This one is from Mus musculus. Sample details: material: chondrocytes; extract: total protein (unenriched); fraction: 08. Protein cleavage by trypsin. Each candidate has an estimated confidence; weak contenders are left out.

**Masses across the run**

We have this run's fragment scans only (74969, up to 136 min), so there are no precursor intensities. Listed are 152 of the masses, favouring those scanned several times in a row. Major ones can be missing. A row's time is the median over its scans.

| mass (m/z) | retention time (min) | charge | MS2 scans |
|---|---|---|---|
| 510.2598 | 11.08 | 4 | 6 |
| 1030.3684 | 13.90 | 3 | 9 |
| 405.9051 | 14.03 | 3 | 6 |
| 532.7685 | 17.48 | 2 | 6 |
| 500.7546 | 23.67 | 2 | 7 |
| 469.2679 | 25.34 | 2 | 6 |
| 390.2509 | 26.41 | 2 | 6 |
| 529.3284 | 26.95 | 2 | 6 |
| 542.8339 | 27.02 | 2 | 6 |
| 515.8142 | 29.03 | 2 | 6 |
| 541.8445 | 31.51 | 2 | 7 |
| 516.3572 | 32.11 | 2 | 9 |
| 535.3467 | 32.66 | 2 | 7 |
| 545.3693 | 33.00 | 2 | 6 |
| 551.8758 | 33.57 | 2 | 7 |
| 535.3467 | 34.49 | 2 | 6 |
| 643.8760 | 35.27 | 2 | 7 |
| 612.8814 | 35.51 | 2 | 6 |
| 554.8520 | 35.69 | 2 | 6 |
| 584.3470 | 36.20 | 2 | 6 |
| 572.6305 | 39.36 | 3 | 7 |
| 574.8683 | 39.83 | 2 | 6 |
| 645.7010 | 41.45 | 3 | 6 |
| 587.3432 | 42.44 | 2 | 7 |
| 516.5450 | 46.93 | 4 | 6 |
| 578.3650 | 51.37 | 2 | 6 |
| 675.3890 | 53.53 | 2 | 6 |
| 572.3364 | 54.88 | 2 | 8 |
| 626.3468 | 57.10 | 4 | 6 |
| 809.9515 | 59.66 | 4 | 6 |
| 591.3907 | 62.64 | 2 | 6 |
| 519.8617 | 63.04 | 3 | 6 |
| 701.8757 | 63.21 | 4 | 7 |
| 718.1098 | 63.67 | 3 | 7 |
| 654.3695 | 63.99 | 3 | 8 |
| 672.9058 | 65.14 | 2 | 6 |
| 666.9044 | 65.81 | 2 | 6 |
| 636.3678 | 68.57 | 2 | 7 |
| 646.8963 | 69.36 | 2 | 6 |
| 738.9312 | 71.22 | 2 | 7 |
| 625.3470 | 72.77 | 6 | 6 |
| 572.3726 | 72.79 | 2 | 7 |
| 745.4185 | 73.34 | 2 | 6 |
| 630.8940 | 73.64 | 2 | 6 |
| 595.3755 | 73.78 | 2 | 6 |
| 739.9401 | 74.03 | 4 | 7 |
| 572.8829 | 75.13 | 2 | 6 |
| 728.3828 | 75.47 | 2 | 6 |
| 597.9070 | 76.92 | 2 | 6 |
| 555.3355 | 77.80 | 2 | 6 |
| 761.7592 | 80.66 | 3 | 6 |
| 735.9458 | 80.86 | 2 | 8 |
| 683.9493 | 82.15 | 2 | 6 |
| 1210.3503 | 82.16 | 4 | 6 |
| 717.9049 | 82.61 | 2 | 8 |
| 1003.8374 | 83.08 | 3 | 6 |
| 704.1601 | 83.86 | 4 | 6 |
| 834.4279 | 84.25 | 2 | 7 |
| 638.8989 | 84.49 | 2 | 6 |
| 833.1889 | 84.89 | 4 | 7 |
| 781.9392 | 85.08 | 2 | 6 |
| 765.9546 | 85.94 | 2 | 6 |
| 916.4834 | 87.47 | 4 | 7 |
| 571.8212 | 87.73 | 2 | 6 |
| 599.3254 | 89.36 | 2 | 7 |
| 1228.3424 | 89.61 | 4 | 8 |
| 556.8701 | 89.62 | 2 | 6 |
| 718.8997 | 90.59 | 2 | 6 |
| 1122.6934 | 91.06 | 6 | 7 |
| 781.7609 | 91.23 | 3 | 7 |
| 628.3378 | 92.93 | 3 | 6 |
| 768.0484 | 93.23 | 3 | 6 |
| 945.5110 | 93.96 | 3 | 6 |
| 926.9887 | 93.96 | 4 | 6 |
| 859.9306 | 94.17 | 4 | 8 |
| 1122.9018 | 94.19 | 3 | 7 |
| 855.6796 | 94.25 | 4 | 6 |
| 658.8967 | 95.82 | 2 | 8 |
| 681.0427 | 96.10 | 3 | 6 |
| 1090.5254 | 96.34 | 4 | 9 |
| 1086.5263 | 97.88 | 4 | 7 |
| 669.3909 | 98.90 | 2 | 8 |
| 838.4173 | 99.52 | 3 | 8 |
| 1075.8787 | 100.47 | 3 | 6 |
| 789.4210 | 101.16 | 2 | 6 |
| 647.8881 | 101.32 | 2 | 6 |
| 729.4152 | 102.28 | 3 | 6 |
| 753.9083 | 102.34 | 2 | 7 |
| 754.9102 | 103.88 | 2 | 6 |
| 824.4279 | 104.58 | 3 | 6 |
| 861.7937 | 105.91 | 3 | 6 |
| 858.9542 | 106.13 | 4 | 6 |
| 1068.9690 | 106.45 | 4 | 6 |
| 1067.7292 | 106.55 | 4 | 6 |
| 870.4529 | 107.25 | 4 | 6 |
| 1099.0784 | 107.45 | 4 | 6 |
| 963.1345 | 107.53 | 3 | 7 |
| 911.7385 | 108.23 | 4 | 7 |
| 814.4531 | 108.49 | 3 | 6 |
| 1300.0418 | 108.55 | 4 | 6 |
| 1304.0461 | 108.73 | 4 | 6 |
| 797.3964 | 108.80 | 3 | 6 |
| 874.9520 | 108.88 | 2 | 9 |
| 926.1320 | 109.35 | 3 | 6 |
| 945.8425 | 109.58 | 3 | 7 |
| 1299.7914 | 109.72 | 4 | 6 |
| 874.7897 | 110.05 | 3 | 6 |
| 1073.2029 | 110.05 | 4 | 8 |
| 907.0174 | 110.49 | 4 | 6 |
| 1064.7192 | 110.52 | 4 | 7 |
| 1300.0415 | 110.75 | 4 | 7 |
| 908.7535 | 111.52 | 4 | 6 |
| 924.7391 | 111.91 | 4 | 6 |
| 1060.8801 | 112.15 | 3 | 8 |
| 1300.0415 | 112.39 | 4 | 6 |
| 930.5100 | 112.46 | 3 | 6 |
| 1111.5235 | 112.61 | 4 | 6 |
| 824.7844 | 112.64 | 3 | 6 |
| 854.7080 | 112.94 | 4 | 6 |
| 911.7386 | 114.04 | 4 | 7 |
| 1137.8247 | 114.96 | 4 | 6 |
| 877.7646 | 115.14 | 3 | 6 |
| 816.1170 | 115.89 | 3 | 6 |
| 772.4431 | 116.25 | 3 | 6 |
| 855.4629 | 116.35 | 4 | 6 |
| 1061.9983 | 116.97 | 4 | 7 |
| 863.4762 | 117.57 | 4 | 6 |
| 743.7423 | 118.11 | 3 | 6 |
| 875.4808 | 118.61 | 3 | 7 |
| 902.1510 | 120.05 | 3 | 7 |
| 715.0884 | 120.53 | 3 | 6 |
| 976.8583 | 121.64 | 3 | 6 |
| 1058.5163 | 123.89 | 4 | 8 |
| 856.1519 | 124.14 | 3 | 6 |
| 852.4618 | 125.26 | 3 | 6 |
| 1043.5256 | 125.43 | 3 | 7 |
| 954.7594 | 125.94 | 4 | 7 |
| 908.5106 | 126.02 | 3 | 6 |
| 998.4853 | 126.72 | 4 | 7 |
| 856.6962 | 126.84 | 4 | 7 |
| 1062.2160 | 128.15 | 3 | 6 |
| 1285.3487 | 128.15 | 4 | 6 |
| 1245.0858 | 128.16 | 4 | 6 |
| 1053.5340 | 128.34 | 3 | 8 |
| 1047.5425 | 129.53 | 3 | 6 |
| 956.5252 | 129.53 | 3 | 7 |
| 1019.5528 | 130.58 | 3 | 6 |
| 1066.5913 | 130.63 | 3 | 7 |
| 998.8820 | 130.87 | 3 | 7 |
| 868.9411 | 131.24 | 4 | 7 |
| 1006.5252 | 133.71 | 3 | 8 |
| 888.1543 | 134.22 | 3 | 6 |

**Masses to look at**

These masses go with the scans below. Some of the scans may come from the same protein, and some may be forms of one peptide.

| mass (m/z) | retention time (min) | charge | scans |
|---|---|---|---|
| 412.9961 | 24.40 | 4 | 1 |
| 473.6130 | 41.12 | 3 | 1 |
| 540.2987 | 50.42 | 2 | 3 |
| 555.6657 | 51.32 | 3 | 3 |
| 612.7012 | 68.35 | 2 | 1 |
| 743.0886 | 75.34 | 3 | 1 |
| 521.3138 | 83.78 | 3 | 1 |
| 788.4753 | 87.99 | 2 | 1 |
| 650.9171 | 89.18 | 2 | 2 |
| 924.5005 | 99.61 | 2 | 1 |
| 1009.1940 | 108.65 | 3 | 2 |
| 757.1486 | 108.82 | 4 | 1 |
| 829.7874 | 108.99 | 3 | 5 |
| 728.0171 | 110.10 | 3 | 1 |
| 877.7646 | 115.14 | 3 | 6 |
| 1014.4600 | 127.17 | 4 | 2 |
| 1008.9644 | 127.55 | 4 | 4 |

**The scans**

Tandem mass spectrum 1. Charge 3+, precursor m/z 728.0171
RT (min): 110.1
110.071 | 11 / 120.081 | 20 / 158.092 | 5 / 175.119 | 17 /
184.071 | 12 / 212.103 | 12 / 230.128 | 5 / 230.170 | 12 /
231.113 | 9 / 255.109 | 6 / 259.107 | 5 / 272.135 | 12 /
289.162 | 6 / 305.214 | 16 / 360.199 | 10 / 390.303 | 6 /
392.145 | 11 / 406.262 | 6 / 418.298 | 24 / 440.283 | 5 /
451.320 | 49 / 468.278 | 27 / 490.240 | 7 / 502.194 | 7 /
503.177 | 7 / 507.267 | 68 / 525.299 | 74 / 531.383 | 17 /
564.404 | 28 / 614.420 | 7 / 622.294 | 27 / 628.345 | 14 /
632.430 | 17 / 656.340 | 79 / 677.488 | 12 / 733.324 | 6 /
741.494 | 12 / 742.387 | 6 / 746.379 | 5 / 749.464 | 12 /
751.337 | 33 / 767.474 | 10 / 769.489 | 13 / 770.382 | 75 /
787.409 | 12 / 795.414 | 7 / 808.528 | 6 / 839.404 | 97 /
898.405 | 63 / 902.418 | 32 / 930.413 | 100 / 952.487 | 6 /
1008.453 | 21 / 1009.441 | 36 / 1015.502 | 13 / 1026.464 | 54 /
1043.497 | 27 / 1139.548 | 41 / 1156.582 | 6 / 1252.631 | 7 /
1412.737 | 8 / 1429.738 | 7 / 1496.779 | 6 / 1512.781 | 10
Peak assignments: 175.119 y1; 289.162 y2; 360.199 y3; 507.267 y4; 622.294 y5; 751.337 y6; 898.405 y7; 1026.464 y8; 1139.548 y9; 1252.631 y10; 468.278 b1; 525.299 b2; 656.340 b3; 770.382 b4; 930.413 b5; 1043.497 b6; 1156.582 b7; 158.092 y1-17; 272.135 y2-17; 490.240 y4-17; 733.324 y6-18; 1008.453 y8-18; 1009.441 y8-17; 440.283 a1; 628.345 a3; 742.387 a4; 902.418 a5; 1015.502 a6; 392.145 internal FED; 120.081 imm F; 305.214 cleaved tag
Top candidate: (tmtpro)-YGMNC(cam)LIQFEDFANR, probability 99%
Source protein: NADP-dependent malic enzyme (Me1, P06801)

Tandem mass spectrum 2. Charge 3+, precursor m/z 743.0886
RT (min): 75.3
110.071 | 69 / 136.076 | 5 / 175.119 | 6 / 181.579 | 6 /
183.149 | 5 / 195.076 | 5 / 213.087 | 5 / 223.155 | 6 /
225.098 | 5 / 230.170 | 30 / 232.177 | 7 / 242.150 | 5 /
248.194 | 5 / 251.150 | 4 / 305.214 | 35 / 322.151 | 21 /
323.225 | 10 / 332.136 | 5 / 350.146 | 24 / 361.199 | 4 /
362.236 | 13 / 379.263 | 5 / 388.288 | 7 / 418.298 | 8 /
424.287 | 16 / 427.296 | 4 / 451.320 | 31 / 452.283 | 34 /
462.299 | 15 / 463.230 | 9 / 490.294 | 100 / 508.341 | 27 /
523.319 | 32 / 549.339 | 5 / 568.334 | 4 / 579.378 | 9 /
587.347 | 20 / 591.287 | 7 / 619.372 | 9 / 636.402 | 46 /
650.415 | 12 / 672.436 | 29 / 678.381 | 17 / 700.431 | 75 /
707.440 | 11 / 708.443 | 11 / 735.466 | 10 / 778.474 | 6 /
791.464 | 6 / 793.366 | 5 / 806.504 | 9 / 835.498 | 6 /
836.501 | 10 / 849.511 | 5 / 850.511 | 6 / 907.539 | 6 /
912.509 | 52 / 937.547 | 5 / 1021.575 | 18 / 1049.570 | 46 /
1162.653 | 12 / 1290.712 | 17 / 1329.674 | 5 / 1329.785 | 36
Peak assignments: 451.320 y1; 508.341 y2; 636.402 y3; 735.466 y4; 806.504 y5; 937.547 y6; 362.236 b1; 490.294 b2; 587.347 b3; 700.431 b4; 912.509 b6; 1049.570 b7; 1162.653 b8; 1290.712 b9; 619.372 y3-17; 462.299 a2; 672.436 a4; 1021.575 a7; 213.087 internal PD; 223.155 internal HL-28; 242.150 internal LQ; 251.150 internal HL; 350.146 internal PDH; 463.230 internal LPDH; 591.287 internal PDHLQ; 110.071 imm H; 305.214 cleaved tag
Top candidate: (tmtpro)-GQPLPDHLQMAVQGK(tmtpro), probability 99%
Source protein: SWI/SNF-related matrix-associated actin-dependent regulator of chromatin subfamily A member 4 (Smarca4, Q3TKT4)

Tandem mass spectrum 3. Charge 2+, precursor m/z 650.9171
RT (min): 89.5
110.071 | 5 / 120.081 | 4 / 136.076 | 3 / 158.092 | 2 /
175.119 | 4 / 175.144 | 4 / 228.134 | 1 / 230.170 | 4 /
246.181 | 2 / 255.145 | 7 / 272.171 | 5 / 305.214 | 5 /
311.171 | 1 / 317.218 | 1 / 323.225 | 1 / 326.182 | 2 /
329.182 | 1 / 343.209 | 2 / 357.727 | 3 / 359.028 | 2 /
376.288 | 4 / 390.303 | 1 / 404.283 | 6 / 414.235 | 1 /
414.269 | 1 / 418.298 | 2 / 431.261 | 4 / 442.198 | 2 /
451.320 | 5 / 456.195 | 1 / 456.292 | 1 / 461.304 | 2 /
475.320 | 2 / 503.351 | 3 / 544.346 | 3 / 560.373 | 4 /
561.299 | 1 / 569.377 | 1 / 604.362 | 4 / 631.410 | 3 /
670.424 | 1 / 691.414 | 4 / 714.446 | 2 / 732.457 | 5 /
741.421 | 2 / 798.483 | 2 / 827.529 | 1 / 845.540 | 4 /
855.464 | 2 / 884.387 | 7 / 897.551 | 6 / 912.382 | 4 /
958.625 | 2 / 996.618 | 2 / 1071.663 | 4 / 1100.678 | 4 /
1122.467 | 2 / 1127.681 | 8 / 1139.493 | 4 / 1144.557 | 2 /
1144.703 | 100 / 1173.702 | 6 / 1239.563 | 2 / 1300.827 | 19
Peak assignments: 175.119 y1; 272.171 y2; 343.209 y3; 456.292 y4; 569.377 y5; 670.424 y6; 798.483 y7; 897.551 y8; 404.283 b1; 503.351 b2; 631.410 b3; 732.457 b4; 845.540 b5; 958.625 b6; 158.092 y1-17; 255.145 y2-17; 326.182 y3-17; 714.446 b4-18; 827.529 b5-18; 376.288 a1; 1300.827 parent; 311.171 internal VQT-18; 329.182 internal VQT; 305.214 cleaved tag
Top candidate: (tmtpro)-VVQTLLAPR, probability 99%
Source protein: Lipase maturation factor 2 (Lmf2, Q8C3X8)

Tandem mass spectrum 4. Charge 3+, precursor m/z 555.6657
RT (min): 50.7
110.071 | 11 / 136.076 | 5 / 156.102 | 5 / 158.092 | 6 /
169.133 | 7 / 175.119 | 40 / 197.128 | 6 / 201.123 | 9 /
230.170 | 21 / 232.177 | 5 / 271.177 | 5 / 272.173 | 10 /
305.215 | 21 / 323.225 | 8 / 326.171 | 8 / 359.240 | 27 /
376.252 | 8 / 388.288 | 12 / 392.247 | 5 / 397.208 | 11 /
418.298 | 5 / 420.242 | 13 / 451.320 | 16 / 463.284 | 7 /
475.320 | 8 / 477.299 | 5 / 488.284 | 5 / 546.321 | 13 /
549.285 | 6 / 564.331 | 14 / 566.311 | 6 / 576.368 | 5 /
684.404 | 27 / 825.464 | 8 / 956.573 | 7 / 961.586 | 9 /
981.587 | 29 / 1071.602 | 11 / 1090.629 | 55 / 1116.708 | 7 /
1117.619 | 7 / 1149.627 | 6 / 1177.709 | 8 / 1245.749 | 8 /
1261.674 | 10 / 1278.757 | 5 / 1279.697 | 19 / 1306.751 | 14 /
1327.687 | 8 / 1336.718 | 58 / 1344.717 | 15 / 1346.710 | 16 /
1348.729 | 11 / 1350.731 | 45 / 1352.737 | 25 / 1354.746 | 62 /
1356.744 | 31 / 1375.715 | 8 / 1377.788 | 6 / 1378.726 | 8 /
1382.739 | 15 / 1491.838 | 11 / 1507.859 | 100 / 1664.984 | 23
Peak assignments: 175.119 y1; 359.240 y3; 488.284 y4; 684.404 y6; 1116.708 y7; 1245.749 y8; 420.242 b1; 549.285 b2; 981.587 b3; 1177.709 b5; 1306.751 b6; 1377.788 b7; 158.092 y1-17; 271.177 y2-17; 392.247 a1; 1278.757 a6; 1664.984 parent; 326.171 internal PVE; 397.208 internal PVEA; 305.215 cleaved tag
Top candidate: (tmtpro)-DEK(tmtpro)PVEAIR, probability 99%
Source protein: DnaJ homolog subfamily C member 3 (Dnajc3, Q91YW3)

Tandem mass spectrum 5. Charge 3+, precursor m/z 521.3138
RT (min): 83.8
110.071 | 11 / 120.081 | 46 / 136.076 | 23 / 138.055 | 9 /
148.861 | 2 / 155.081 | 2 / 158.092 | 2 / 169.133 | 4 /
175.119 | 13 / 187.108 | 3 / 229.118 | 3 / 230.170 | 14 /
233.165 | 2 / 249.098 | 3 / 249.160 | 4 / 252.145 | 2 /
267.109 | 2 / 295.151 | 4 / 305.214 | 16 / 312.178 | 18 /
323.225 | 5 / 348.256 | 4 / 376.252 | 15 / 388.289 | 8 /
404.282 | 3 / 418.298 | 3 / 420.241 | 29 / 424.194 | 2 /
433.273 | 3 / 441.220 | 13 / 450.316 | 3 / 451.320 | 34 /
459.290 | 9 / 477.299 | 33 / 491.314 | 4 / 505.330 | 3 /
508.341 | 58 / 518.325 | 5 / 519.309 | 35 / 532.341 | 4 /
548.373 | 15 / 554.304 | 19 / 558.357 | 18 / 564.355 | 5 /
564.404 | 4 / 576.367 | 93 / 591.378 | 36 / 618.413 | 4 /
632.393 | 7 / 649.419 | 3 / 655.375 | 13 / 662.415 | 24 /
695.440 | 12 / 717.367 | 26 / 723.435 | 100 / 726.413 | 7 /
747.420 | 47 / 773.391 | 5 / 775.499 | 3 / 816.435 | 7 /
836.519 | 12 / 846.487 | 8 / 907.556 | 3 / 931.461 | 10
Peak assignments: 451.320 y1; 508.341 y2; 655.375 y3; 726.413 y4; 376.252 b1; 477.299 b2; 576.367 b3; 723.435 b4; 836.519 b5; 907.556 b6; 491.314 y2-17; 591.378 y3-64; 662.415 y4-64; 775.499 y5-64; 459.290 b2-18; 558.357 b3-18; 348.256 a1; 548.373 a3; 695.440 a4; 120.081 imm F; 305.214 cleaved tag
Top candidate: (tmtpro)-ATVFLAM(ox)GK(tmtpro), probability 99%
Source protein: DnaJ homolog subfamily C member 3 (Dnajc3, Q91YW3)
Likely interfering peptide: (tmtpro)-DVLDVYIEHR, charge 3, m/z 521.62; its peaks: 175.119 y1; 312.178 y2; 441.220 y3; 519.309 b2; 554.304 y4; 632.393 b3; 717.367 y5; 747.420 b4; 816.435 y6; 846.487 b5; 931.461 y7

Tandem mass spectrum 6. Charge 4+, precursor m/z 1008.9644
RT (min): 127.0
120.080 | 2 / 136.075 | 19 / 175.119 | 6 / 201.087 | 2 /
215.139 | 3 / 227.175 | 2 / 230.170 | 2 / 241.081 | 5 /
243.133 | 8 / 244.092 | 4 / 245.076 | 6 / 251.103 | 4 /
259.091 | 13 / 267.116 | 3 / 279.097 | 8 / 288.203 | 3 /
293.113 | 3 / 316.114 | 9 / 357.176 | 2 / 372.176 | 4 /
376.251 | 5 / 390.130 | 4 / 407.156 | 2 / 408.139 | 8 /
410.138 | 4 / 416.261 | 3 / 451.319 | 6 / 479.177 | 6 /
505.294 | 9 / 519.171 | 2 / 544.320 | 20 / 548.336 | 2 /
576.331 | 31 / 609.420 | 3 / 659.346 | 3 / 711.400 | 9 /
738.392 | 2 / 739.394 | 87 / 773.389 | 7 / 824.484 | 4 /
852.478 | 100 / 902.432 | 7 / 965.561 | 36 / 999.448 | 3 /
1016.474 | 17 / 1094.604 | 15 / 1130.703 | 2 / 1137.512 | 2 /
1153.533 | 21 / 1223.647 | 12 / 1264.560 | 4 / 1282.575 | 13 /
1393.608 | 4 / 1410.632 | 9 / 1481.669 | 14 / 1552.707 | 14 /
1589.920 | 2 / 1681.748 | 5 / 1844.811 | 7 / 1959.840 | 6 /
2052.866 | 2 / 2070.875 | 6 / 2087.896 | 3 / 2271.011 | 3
Peak assignments: 175.119 y1; 288.203 y2; 416.261 y3; 544.320 y4; 659.346 y5; 773.389 y6; 902.432 y7; 1016.474 y8; 1153.533 y9; 1282.575 y10; 1410.632 y11; 1481.669 y12; 1552.707 y13; 1681.748 y14; 1844.811 y15; 1959.840 y16; 2087.896 y17; 376.251 b1; 505.294 b2; 576.331 b3; 739.394 b4; 852.478 b5; 965.561 b6; 1094.604 b7; 1223.647 b8; 999.448 y8-17; 1264.560 y10-18; 1393.608 y11-17; 2070.875 y17-17; 548.336 a3; 711.400 a4; 824.484 a5; 201.087 internal EA; 215.139 internal IE-28; 227.175 internal LI; 241.081 internal EE-18; 243.133 internal IE; 244.092 internal QD; 245.076 internal DE; 251.103 internal YD-28; 259.091 internal EE; 279.097 internal YD; 293.113 internal YE; 316.114 internal DEA; 357.176 internal IQD; 372.176 internal IEE; 390.130 internal EEM; 407.156 internal QDY; 408.139 internal YDE; 410.138 internal MYD; 479.177 internal YDEA; 136.075 imm Y
Top candidate: (tmtpro)-AEAYLIEEMYDEAIQDYEAAQEHNENDQQIR, probability 99%
Source protein: DnaJ homolog subfamily C member 3 (Dnajc3, Q91YW3)

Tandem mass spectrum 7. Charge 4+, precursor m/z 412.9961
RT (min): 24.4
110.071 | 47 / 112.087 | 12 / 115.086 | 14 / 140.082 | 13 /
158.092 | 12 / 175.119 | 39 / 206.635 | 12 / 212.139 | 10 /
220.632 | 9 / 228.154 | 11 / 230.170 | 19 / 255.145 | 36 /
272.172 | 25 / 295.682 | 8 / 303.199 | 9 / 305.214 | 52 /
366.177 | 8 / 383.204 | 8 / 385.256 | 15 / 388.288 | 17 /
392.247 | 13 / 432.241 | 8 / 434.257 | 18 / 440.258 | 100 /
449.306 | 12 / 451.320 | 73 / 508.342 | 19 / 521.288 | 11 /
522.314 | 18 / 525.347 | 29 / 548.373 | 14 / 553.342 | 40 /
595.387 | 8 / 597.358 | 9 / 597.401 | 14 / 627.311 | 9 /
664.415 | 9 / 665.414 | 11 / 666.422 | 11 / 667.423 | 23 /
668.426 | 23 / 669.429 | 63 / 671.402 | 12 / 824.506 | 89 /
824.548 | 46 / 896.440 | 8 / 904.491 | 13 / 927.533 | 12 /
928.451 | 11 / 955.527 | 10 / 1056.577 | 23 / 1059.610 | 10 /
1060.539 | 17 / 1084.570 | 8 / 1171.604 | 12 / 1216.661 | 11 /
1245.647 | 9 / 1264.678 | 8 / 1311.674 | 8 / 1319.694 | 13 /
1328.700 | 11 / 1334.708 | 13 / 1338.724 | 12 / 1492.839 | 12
Peak assignments: 451.320 y1; 548.373 y2; 1059.610 y6; 434.257 b1; 295.682 b2(2+); 955.527 b5-17; 1084.570 b6-17; 112.087 imm R-17; 305.214 cleaved tag
Top candidate: (tmtpro)-ERPEREPK(tmtpro), probability 70%; or anything else, probability 30%
Source protein: SH3 domain-containing kinase-binding protein 1 (Sh3kbp1, Q8R550), if the peptide is right

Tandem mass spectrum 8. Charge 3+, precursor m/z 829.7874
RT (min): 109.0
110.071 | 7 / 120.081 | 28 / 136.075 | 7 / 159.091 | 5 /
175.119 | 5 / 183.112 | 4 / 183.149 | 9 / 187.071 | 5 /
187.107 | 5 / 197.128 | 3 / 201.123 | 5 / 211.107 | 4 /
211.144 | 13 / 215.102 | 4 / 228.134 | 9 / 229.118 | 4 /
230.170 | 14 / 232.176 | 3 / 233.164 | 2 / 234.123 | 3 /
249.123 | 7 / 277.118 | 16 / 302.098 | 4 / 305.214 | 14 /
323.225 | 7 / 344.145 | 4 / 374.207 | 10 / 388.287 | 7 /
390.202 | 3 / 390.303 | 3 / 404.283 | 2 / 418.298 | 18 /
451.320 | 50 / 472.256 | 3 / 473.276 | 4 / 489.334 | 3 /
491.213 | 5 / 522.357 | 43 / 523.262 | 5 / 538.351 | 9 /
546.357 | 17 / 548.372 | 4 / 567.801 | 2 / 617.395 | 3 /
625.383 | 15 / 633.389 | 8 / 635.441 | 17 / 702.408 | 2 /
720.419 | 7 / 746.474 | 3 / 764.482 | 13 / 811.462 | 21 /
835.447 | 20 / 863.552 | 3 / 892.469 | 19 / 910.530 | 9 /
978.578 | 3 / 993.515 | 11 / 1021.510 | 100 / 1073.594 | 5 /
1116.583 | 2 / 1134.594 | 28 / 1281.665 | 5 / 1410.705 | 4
Peak assignments: 451.320 y1; 522.357 y2; 635.441 y3; 764.482 y4; 863.552 y5; 978.578 y6; 418.298 b1; 546.357 b2; 633.389 b3; 720.419 b4; 835.447 b5; 892.469 b6; 1021.510 b7; 1134.594 b8; 1281.665 b9; 1410.705 b10; 746.474 y4-18; 702.408 b4-18; 1116.583 b8-18; 390.303 a1; 993.515 a7; 187.071 internal GE; 187.107 internal VD-28; 201.123 internal EV-28; 211.107 internal EV-18; 215.102 internal VD; 229.118 internal EV; 249.123 internal FE-28; 277.118 internal FE; 302.098 internal DGE; 344.145 internal EVD; 390.202 internal EIF; 491.213 internal FEVD; 120.081 imm F; 305.214 cleaved tag
Top candidate: (tmtpro)-LQSSDGEIFEVDVEIAK(tmtpro), probability 99%
Source protein: S-phase kinase-associated protein 1 (Skp1, Q9WTX5)

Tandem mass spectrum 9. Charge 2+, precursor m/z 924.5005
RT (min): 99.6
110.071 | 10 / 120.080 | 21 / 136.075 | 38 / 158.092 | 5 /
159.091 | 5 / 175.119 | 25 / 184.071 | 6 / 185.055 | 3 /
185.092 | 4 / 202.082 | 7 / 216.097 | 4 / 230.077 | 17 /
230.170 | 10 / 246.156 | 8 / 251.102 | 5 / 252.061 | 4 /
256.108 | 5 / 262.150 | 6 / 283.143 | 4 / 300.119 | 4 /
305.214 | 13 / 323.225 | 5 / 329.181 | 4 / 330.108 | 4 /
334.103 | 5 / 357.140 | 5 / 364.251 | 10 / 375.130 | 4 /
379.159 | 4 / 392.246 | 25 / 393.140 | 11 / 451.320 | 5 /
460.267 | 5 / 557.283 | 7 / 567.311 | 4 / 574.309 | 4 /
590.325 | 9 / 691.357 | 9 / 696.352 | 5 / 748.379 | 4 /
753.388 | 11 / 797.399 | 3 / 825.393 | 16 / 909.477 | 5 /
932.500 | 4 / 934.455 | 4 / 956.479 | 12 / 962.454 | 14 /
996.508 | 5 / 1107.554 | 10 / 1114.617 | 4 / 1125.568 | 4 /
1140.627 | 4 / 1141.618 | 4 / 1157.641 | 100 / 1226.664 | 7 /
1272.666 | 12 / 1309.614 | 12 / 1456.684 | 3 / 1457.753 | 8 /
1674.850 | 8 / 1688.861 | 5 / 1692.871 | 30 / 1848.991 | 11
Peak assignments: 175.119 y1; 460.267 y3; 574.309 y4; 1157.641 y10; 1272.666 y11; 392.246 b1; 691.357 b4; 748.379 b5; 932.500 b7; 158.092 y1-17; 557.283 y4-17; 364.251 a1; 300.119 internal PSN(deam); 329.181 internal TLN; 357.140 internal PSN(deam)G; 159.091 imm W; 305.214 cleaved tag
Top candidate: (tmtpro)-SPSN(deam)GLAQTLNWVR, probability 99%
Source protein: Lipase maturation factor 2 (Lmf2, Q8C3X8)

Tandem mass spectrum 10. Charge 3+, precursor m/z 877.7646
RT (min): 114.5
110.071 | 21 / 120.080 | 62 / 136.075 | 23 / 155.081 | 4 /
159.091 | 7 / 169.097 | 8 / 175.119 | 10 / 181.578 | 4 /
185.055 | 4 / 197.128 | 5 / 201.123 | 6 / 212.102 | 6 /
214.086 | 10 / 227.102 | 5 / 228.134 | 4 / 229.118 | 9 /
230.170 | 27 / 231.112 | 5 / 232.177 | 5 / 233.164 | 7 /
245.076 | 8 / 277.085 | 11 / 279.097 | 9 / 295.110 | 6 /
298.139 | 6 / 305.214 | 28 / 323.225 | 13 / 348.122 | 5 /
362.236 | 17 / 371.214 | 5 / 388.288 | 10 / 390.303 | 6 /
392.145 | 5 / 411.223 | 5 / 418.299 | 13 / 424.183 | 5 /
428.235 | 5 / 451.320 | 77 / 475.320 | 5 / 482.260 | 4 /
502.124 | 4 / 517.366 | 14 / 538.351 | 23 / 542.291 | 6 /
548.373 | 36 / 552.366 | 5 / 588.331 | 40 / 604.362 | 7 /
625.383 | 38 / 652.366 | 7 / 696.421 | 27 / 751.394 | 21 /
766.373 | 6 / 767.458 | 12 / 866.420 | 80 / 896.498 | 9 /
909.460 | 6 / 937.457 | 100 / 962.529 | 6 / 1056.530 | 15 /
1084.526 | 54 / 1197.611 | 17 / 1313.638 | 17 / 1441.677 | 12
Peak assignments: 451.320 y1; 538.351 y2; 625.383 y3; 696.421 y4; 767.458 y5; 896.498 y6; 362.236 b1; 588.331 b3; 751.394 b4; 866.420 b5; 937.457 b6; 1084.526 b7; 1197.611 b8; 1441.677 b10; 909.460 a6; 1056.530 a7; 201.123 internal LD-28; 227.102 internal PE; 229.118 internal LD; 245.076 internal DE; 277.085 internal M(ox)E; 279.097 internal YD; 295.110 internal FM(ox); 348.122 internal M(ox)EA; 392.145 internal DEF; 120.080 imm F; 136.075 imm Y; 305.214 cleaved tag
Top candidate: (tmtpro)-GPEYDAFLDEFM(ox)EAASSK(tmtpro), probability 99%
Source protein: NADP-dependent malic enzyme (Me1, P06801)

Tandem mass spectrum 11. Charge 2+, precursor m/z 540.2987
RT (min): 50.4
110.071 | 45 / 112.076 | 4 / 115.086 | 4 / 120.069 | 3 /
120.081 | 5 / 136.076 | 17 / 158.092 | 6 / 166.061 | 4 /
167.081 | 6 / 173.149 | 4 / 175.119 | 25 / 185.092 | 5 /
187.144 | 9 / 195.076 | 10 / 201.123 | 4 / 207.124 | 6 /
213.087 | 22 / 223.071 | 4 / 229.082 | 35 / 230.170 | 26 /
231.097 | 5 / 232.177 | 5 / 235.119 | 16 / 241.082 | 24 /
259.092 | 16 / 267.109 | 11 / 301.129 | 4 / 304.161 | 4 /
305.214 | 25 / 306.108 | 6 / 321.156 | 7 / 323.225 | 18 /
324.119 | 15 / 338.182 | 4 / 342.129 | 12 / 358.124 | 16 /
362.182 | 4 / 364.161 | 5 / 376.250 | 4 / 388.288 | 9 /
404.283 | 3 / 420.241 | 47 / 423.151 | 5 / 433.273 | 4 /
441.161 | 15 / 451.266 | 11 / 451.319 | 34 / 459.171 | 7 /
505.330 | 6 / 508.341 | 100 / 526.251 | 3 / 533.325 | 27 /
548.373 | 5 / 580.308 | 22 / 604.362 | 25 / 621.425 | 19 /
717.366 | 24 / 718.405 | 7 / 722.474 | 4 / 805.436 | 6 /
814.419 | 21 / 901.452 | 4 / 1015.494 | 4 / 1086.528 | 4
Peak assignments: 451.319 y1; 508.341 y2; 621.425 y3; 722.474 y4; 229.082 b2; 358.124 b3; 459.171 b4; 441.161 b4-18; 305.214 cleaved tag
Top candidate: (ac)-GEETIGK(tmtpro), probability 98%
Source protein: a variant or close relative of SH3 domain-containing kinase-binding protein 1 (Sh3kbp1, Q8R550)
Likely interfering peptide: (tmtpro)-DIANSPHELYR, charge 3, m/z 540.29; its peaks: 175.119 y1; 338.182 y2; 451.266 y3; 533.325 b2; 580.308 y4; 604.362 b3; 717.366 y5; 718.405 b4; 805.436 b5; 814.419 y6; 901.452 y7; 1015.494 y8; 1086.528 y9

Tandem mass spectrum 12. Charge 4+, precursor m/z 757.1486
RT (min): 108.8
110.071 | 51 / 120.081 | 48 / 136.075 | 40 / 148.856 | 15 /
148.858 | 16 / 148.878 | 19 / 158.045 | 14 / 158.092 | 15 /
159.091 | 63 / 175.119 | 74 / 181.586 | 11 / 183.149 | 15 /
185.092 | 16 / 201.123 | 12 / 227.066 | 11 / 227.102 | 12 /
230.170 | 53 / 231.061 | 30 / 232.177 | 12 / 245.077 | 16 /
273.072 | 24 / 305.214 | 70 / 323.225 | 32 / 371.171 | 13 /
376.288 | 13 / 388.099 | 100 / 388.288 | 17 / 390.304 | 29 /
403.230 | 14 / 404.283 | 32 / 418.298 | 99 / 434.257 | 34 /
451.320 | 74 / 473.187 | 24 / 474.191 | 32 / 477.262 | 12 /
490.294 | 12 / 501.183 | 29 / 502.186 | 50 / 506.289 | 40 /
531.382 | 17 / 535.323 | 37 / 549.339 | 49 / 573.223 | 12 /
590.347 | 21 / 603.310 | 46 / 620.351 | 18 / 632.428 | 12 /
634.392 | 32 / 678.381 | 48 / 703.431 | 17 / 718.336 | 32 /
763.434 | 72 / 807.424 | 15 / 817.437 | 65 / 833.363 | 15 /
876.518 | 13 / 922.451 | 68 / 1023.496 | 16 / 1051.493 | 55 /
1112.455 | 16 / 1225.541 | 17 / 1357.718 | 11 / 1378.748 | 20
Peak assignments: 175.119 y1; 403.230 y3; 603.310 y5; 718.336 y6; 833.363 y7; 1378.748 y9; 418.298 b1; 549.339 b2; 678.381 b3; 807.424 b4; 922.451 b5; 1051.493 b6; 158.092 y1-17; 390.304 a1; 1023.496 a6; 371.171 internal PSW; 159.091 imm W; 305.214 cleaved tag
Top candidate: (tmtpro)-LMEEDELPSWIIK(tmtpro)DDAEVER, probability 99%
Source protein: SWI/SNF-related matrix-associated actin-dependent regulator of chromatin subfamily A member 4 (Smarca4, Q3TKT4) (or a close relative)
Likely interfering peptide: (tmtpro)-GSGPVDLLLC(cam)C(cam)GDFQAVR, charge 3, m/z 756.72; its peaks: 506.289 b3; 620.351 y5; 817.437 b6; 1112.455 y9; 1225.541 y10

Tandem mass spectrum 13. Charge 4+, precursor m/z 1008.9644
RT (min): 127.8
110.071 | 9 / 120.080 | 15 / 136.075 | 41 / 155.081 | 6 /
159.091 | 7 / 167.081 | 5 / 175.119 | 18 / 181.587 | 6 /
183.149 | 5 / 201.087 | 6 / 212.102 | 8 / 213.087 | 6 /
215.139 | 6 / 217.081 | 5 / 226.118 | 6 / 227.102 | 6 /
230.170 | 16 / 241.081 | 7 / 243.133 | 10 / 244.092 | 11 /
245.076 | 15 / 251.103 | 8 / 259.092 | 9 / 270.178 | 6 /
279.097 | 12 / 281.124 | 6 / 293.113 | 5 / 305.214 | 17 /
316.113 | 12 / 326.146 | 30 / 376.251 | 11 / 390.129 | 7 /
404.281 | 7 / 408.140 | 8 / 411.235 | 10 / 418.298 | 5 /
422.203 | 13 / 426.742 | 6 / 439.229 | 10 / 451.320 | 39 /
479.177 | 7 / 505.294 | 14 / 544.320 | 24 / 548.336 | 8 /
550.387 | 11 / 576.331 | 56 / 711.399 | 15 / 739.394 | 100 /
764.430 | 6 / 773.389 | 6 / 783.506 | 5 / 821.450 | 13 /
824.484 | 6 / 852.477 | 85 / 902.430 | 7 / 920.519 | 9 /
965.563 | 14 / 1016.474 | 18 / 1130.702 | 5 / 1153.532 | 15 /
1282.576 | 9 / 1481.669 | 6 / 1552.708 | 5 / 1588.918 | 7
The same precursor as scan 6. Shared peaks include that scan's y4, y6, y7, y8, y9, y10, y12 and y13.
Peak assignments: 175.119 y1; 544.320 y4; 773.389 y6; 902.430 y7; 1016.474 y8; 1153.532 y9; 1282.576 y10; 1481.669 y12; 1552.708 y13; 376.251 b1; 505.294 b2; 576.331 b3; 739.394 b4; 852.477 b5; 965.563 b6; 548.336 a3; 711.399 a4; 824.484 a5; 201.087 internal EA; 215.139 internal IE-28; 217.081 internal DE-28; 241.081 internal EE-18; 243.133 internal IE; 244.092 internal QD; 245.076 internal DE; 251.103 internal YD-28; 259.092 internal EE; 279.097 internal YD; 293.113 internal YE; 316.113 internal DEA; 390.129 internal EEM; 408.140 internal YDE; 479.177 internal YDEA; 110.071 imm H; 136.075 imm Y; 305.214 cleaved tag
Top candidate: (tmtpro)-AEAYLIEEMYDEAIQDYEAAQEHNENDQQIR, probability 99%
Source protein: DnaJ homolog subfamily C member 3 (Dnajc3, Q91YW3)

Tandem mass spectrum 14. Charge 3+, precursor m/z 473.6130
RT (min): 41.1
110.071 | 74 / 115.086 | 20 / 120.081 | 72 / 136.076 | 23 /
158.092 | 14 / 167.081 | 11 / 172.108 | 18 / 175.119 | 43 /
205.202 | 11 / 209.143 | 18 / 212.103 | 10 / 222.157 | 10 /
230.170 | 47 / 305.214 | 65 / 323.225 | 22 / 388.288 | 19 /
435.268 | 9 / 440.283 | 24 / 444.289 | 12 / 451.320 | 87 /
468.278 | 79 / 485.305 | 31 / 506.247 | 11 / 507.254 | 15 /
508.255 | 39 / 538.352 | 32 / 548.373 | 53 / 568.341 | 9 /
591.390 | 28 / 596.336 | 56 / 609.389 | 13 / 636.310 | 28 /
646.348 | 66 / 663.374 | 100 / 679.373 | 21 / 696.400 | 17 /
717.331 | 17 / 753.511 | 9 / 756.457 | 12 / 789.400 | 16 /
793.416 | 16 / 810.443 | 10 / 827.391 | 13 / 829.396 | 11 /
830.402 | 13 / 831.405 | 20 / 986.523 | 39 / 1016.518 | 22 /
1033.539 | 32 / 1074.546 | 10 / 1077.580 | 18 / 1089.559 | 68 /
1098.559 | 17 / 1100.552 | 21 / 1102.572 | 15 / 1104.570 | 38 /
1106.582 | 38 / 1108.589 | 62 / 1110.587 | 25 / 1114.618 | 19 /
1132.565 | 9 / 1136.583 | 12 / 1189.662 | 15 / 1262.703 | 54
Peak assignments: 451.320 y1; 538.352 y2; 609.389 y3; 756.457 y4; 663.374 b3; 810.443 b4; 646.348 b3-17; 793.416 b4-17; 120.081 imm F; 305.214 cleaved tag
Top candidate: (tmtpro)-RSDFASK(tmtpro), probability 99%
Source protein: Vitamin D-binding protein (GC, Q3MHN5, Bos taurus), a common contaminant

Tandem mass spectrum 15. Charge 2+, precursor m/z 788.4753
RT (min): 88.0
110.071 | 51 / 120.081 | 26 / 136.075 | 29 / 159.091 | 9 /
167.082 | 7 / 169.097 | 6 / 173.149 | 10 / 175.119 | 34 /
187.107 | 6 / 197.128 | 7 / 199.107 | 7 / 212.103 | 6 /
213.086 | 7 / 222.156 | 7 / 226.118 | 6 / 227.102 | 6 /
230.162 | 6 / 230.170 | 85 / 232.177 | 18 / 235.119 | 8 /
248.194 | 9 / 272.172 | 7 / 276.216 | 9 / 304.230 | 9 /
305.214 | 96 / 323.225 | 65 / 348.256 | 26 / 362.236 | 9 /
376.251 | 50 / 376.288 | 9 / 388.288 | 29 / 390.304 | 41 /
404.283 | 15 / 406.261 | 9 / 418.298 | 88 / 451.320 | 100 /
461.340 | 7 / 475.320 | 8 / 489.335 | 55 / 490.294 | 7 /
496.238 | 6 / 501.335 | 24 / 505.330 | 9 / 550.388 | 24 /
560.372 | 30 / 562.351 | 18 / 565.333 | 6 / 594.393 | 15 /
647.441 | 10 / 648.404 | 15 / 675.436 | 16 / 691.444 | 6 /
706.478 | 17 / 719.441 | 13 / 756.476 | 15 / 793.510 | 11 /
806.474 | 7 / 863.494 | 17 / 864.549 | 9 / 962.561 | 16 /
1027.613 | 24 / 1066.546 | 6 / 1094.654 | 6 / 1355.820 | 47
Peak assignments: 451.320 y1; 550.388 y2; 706.478 y4; 793.510 y5; 864.549 y6; 418.298 b1; 565.333 b2; 1094.654 y8-64; 501.335 b2-64; 648.404 b3-64; 719.441 b4-64; 806.474 b5-64; 863.494 b6-64; 962.561 b7-64; 390.304 a1; 756.476 parent-64(2+); 120.081 imm F; 305.214 cleaved tag
Top candidate: (tmtpro)-LM(ox)FASGVVK(tmtpro), probability 99%
Source protein: Lipase maturation factor 2 (Lmf2, Q8C3X8)

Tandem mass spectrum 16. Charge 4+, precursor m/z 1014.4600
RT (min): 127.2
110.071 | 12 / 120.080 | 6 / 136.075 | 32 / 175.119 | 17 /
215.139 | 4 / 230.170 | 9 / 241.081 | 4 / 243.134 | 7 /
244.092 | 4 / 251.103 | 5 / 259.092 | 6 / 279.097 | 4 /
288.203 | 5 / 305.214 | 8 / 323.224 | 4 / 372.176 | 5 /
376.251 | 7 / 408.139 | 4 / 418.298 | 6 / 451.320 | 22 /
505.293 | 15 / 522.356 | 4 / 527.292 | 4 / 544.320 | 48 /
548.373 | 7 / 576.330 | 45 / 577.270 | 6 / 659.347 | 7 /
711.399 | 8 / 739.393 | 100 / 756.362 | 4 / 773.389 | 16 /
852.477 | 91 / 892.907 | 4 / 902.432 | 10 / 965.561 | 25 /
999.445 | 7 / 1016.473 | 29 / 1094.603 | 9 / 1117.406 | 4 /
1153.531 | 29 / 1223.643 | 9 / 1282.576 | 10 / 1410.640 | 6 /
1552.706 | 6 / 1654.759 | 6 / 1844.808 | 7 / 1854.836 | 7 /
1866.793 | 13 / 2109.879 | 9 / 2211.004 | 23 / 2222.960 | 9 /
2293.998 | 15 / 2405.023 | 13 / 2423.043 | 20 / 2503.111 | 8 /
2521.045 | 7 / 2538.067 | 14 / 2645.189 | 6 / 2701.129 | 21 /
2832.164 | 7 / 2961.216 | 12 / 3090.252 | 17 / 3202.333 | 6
Relative to scan 6, the neutral mass is about 21.98 Da heavier. Recurring here: scan 6's y6, y7, y8, y9, y10, y11, y13 and y15. Moved by the same mass: that scan's y17 to 2109.879.
Peak assignments: 175.119 y1; 288.203 y2; 544.320 y4; 659.347 y5; 773.389 y6; 902.432 y7; 1016.473 y8; 1153.531 y9; 577.270 y9(2+); 1282.576 y10; 1410.640 y11; 1552.706 y13; 1844.808 y15; 2109.879 y17; 2222.960 y18; 2293.998 y19; 2423.043 y20; 2538.067 y21; 2701.129 y22; 2832.164 y23; 2961.216 y24; 3090.252 y25; 376.251 b1; 505.293 b2; 576.330 b3; 739.393 b4; 852.477 b5; 965.561 b6; 1094.603 b7; 1223.643 b8; 2211.004 b16; 2503.111 b18; 2645.189 b20; 527.292 y4-17; 756.362 y6-17; 999.445 y8-17; 2405.023 y20-18; 2521.045 y21-17; 711.399 a4; 215.139 internal IE-28; 241.081 internal EE-18; 243.134 internal IE; 244.092 internal NE; 251.103 internal YD-28; 259.092 internal EE; 279.097 internal YD; 372.176 internal IEE; 408.139 internal YDE; 110.071 imm H; 136.075 imm Y; 305.214 cleaved tag
Top candidate: (tmtpro)-AEAYLIEEMYDEAIQDYEAAQEHNENDQQIR with a sodium ion in place of a proton (+21.982 Da); the site is not settled, probability 90%
Source protein: DnaJ homolog subfamily C member 3 (Dnajc3, Q91YW3)

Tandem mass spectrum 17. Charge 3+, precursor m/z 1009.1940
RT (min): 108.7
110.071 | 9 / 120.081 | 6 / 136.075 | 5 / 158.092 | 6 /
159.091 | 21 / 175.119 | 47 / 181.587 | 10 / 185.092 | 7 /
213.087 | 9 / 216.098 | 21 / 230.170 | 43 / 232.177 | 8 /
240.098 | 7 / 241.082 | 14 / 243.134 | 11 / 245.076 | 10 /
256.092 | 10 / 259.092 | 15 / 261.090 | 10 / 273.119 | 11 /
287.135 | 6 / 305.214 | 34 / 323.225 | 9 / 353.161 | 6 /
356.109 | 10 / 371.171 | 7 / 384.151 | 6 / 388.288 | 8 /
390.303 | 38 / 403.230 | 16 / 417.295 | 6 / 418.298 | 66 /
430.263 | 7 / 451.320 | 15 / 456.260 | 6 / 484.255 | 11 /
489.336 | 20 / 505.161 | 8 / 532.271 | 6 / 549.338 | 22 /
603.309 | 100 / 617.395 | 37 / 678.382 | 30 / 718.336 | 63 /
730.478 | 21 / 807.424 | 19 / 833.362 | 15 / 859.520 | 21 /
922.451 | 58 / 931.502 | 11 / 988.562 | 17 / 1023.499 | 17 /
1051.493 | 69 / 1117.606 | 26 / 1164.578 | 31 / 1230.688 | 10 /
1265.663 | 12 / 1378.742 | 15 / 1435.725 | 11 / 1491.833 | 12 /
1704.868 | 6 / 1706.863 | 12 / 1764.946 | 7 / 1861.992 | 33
Same neutral mass as scan 12, at another charge and at about the same time. Shared peaks include scan 12's b5, b6, y1, y3, y5, y6, y7 and y9.
Peak assignments: 175.119 y1; 403.230 y3; 532.271 y4; 603.309 y5; 718.336 y6; 833.362 y7; 1265.663 y8; 1378.742 y9; 1491.833 y10; 1764.946 y12; 1861.992 y13; 931.502 y13(2+); 418.298 b1; 549.338 b2; 678.382 b3; 807.424 b4; 922.451 b5; 1051.493 b6; 1164.578 b7; 158.092 y1-17; 287.135 y2-17; 390.303 a1; 1023.499 a6; 185.092 internal PS; 241.082 internal EE-18; 243.134 internal EL; 245.076 internal ED; 259.092 internal EE; 261.090 internal ME; 353.161 internal PSW-18; 371.171 internal PSW; 484.255 internal LPSW; 505.161 internal MEED; 159.091 imm W; 305.214 cleaved tag
Top candidate: (tmtpro)-LMEEDELPSWIIK(tmtpro)DDAEVER, probability 99%
Source protein: SWI/SNF-related matrix-associated actin-dependent regulator of chromatin subfamily A member 4 (Smarca4, Q3TKT4) (or a close relative)

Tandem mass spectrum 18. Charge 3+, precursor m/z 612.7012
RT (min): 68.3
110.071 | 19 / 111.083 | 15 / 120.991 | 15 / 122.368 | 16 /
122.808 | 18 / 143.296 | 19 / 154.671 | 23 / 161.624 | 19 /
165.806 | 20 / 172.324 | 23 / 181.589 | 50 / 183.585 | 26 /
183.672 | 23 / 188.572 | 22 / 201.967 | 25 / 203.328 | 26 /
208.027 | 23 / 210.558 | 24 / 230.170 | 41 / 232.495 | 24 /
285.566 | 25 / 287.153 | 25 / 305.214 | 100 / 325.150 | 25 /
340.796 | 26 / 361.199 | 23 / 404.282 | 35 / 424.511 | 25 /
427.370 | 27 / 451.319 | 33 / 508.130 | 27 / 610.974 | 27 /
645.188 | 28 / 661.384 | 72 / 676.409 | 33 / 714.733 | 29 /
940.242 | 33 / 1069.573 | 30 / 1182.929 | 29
Peak assignments: nothing assigned
Top candidate: no peptide assigned

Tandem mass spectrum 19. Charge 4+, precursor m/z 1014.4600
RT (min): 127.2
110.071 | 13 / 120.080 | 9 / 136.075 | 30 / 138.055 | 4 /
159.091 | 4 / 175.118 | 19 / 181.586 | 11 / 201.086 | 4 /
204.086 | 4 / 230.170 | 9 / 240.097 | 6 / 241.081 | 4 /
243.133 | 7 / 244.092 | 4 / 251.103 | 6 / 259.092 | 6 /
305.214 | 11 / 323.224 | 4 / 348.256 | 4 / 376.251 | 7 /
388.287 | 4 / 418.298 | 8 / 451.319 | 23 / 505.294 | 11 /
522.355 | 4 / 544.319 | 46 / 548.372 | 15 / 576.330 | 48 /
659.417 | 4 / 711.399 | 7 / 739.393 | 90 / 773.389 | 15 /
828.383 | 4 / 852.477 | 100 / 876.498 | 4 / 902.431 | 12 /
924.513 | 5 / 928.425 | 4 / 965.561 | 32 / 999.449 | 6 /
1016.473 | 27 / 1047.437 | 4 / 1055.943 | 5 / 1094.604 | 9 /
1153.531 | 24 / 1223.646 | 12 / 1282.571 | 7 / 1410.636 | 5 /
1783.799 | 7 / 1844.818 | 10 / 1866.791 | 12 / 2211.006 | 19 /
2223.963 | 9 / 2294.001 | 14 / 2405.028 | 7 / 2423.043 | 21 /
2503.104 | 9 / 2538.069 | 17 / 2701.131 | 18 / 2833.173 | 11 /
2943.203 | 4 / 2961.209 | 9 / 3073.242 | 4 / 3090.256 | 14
Same precursor as scan 16 and at about the same time. A modification may sit on another residue here, which would move the fragments between the two sites. The peaks in common include scan 16's y10, y11, y15, y20, y21, y22, y24 and y25.
Peak assignments: 175.118 y1; 544.319 y4; 773.389 y6; 902.431 y7; 1016.473 y8; 1153.531 y9; 1282.571 y10; 1410.636 y11; 1844.818 y15; 2423.043 y20; 2538.069 y21; 2701.131 y22; 2961.209 y24; 3090.256 y25; 376.251 b1; 505.294 b2; 576.330 b3; 739.393 b4; 852.477 b5; 965.561 b6; 1094.604 b7; 1223.646 b8; 1783.799 b12; 2211.006 b16; 2503.104 b18; 999.449 y8-17; 2405.028 y20-18; 2943.203 y24-18; 3073.242 y25-17; 348.256 a1; 711.399 a4; 201.086 internal EA; 241.081 internal EE-18; 243.133 internal IE; 244.092 internal QD; 259.092 internal EE; 110.071 imm H; 136.075 imm Y; 305.214 cleaved tag
Top candidate: (tmtpro)-AEAYLIEEMYDEAIQDYEAAQEHNENDQQIR plus a sodium ion in place of a proton (+21.982 Da), site not determined, probability 90%
Source protein: DnaJ homolog subfamily C member 3 (Dnajc3, Q91YW3)

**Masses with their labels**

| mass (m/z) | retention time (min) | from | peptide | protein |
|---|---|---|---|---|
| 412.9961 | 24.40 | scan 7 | (tmtpro)-ERPEREPK(tmtpro) (uncertain) | Sh3kbp1, if the peptide is right |
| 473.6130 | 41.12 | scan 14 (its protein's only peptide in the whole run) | (tmtpro)-RSDFASK(tmtpro) | GC of Bos taurus, a contaminant (rests on one peptide) |
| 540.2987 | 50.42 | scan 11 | (ac)-GEETIGK(tmtpro) | a variant or close relative of Sh3kbp1 |
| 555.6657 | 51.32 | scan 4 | (tmtpro)-DEK(tmtpro)PVEAIR | Dnajc3 |
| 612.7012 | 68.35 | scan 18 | unassigned | - |
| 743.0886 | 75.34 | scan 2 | (tmtpro)-GQPLPDHLQMAVQGK(tmtpro) | Smarca4 |
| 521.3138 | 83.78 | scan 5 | (tmtpro)-ATVFLAM(ox)GK(tmtpro) | Dnajc3 |
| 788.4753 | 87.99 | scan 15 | (tmtpro)-LM(ox)FASGVVK(tmtpro) | Lmf2 |
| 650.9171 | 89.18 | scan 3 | (tmtpro)-VVQTLLAPR | Lmf2 |
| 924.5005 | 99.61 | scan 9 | (tmtpro)-SPSN(deam)GLAQTLNWVR | Lmf2 |
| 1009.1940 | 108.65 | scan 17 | (tmtpro)-LMEEDELPSWIIK(tmtpro)DDAEVER | Smarca4 (or a close relative) |
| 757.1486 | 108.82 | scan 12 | (tmtpro)-LMEEDELPSWIIK(tmtpro)DDAEVER | Smarca4 (or a close relative) |
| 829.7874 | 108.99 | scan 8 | (tmtpro)-LQSSDGEIFEVDVEIAK(tmtpro) | Skp1 |
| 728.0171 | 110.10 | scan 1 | (tmtpro)-YGMNC(cam)LIQFEDFANR | Me1 |
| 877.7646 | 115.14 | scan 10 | (tmtpro)-GPEYDAFLDEFM(ox)EAASSK(tmtpro) | Me1 |
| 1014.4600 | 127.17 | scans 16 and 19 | (tmtpro)-AEAYLIEEMYDEAIQDYEAAQEHNENDQQIR plus a sodium ion in place of a proton (+21.982 Da), site not determined | Dnajc3 |
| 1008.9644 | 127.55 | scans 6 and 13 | (tmtpro)-AEAYLIEEMYDEAIQDYEAAQEHNENDQQIR | Dnajc3 |

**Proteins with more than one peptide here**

- Scans 1 and 10: 2 peptides of NADP-dependent malic enzyme (Me1, P06801). These scans cover residues 218-250 of its 572 residues.
- Scans 2, 12 and 17: 2 peptides of SWI/SNF-related matrix-associated actin-dependent regulator of chromatin subfamily A member 4 (Smarca4, Q3TKT4). These scans cover residues 193-207 and 1304-1323 of its 1613 residues. 1 of the peptides could also come from a close relative.
- Scans 3, 9 and 15: 3 peptides of Lipase maturation factor 2 (Lmf2, Q8C3X8). These scans cover residues 177-185, 613-626 and 650-658 of its 702 residues.
- Scans 4, 5, 6, 13, 16 and 19: 3 peptides of DnaJ homolog subfamily C member 3 (Dnajc3, Q91YW3). These scans cover residues 78-86, 319-327 and 347-377 of its 504 residues.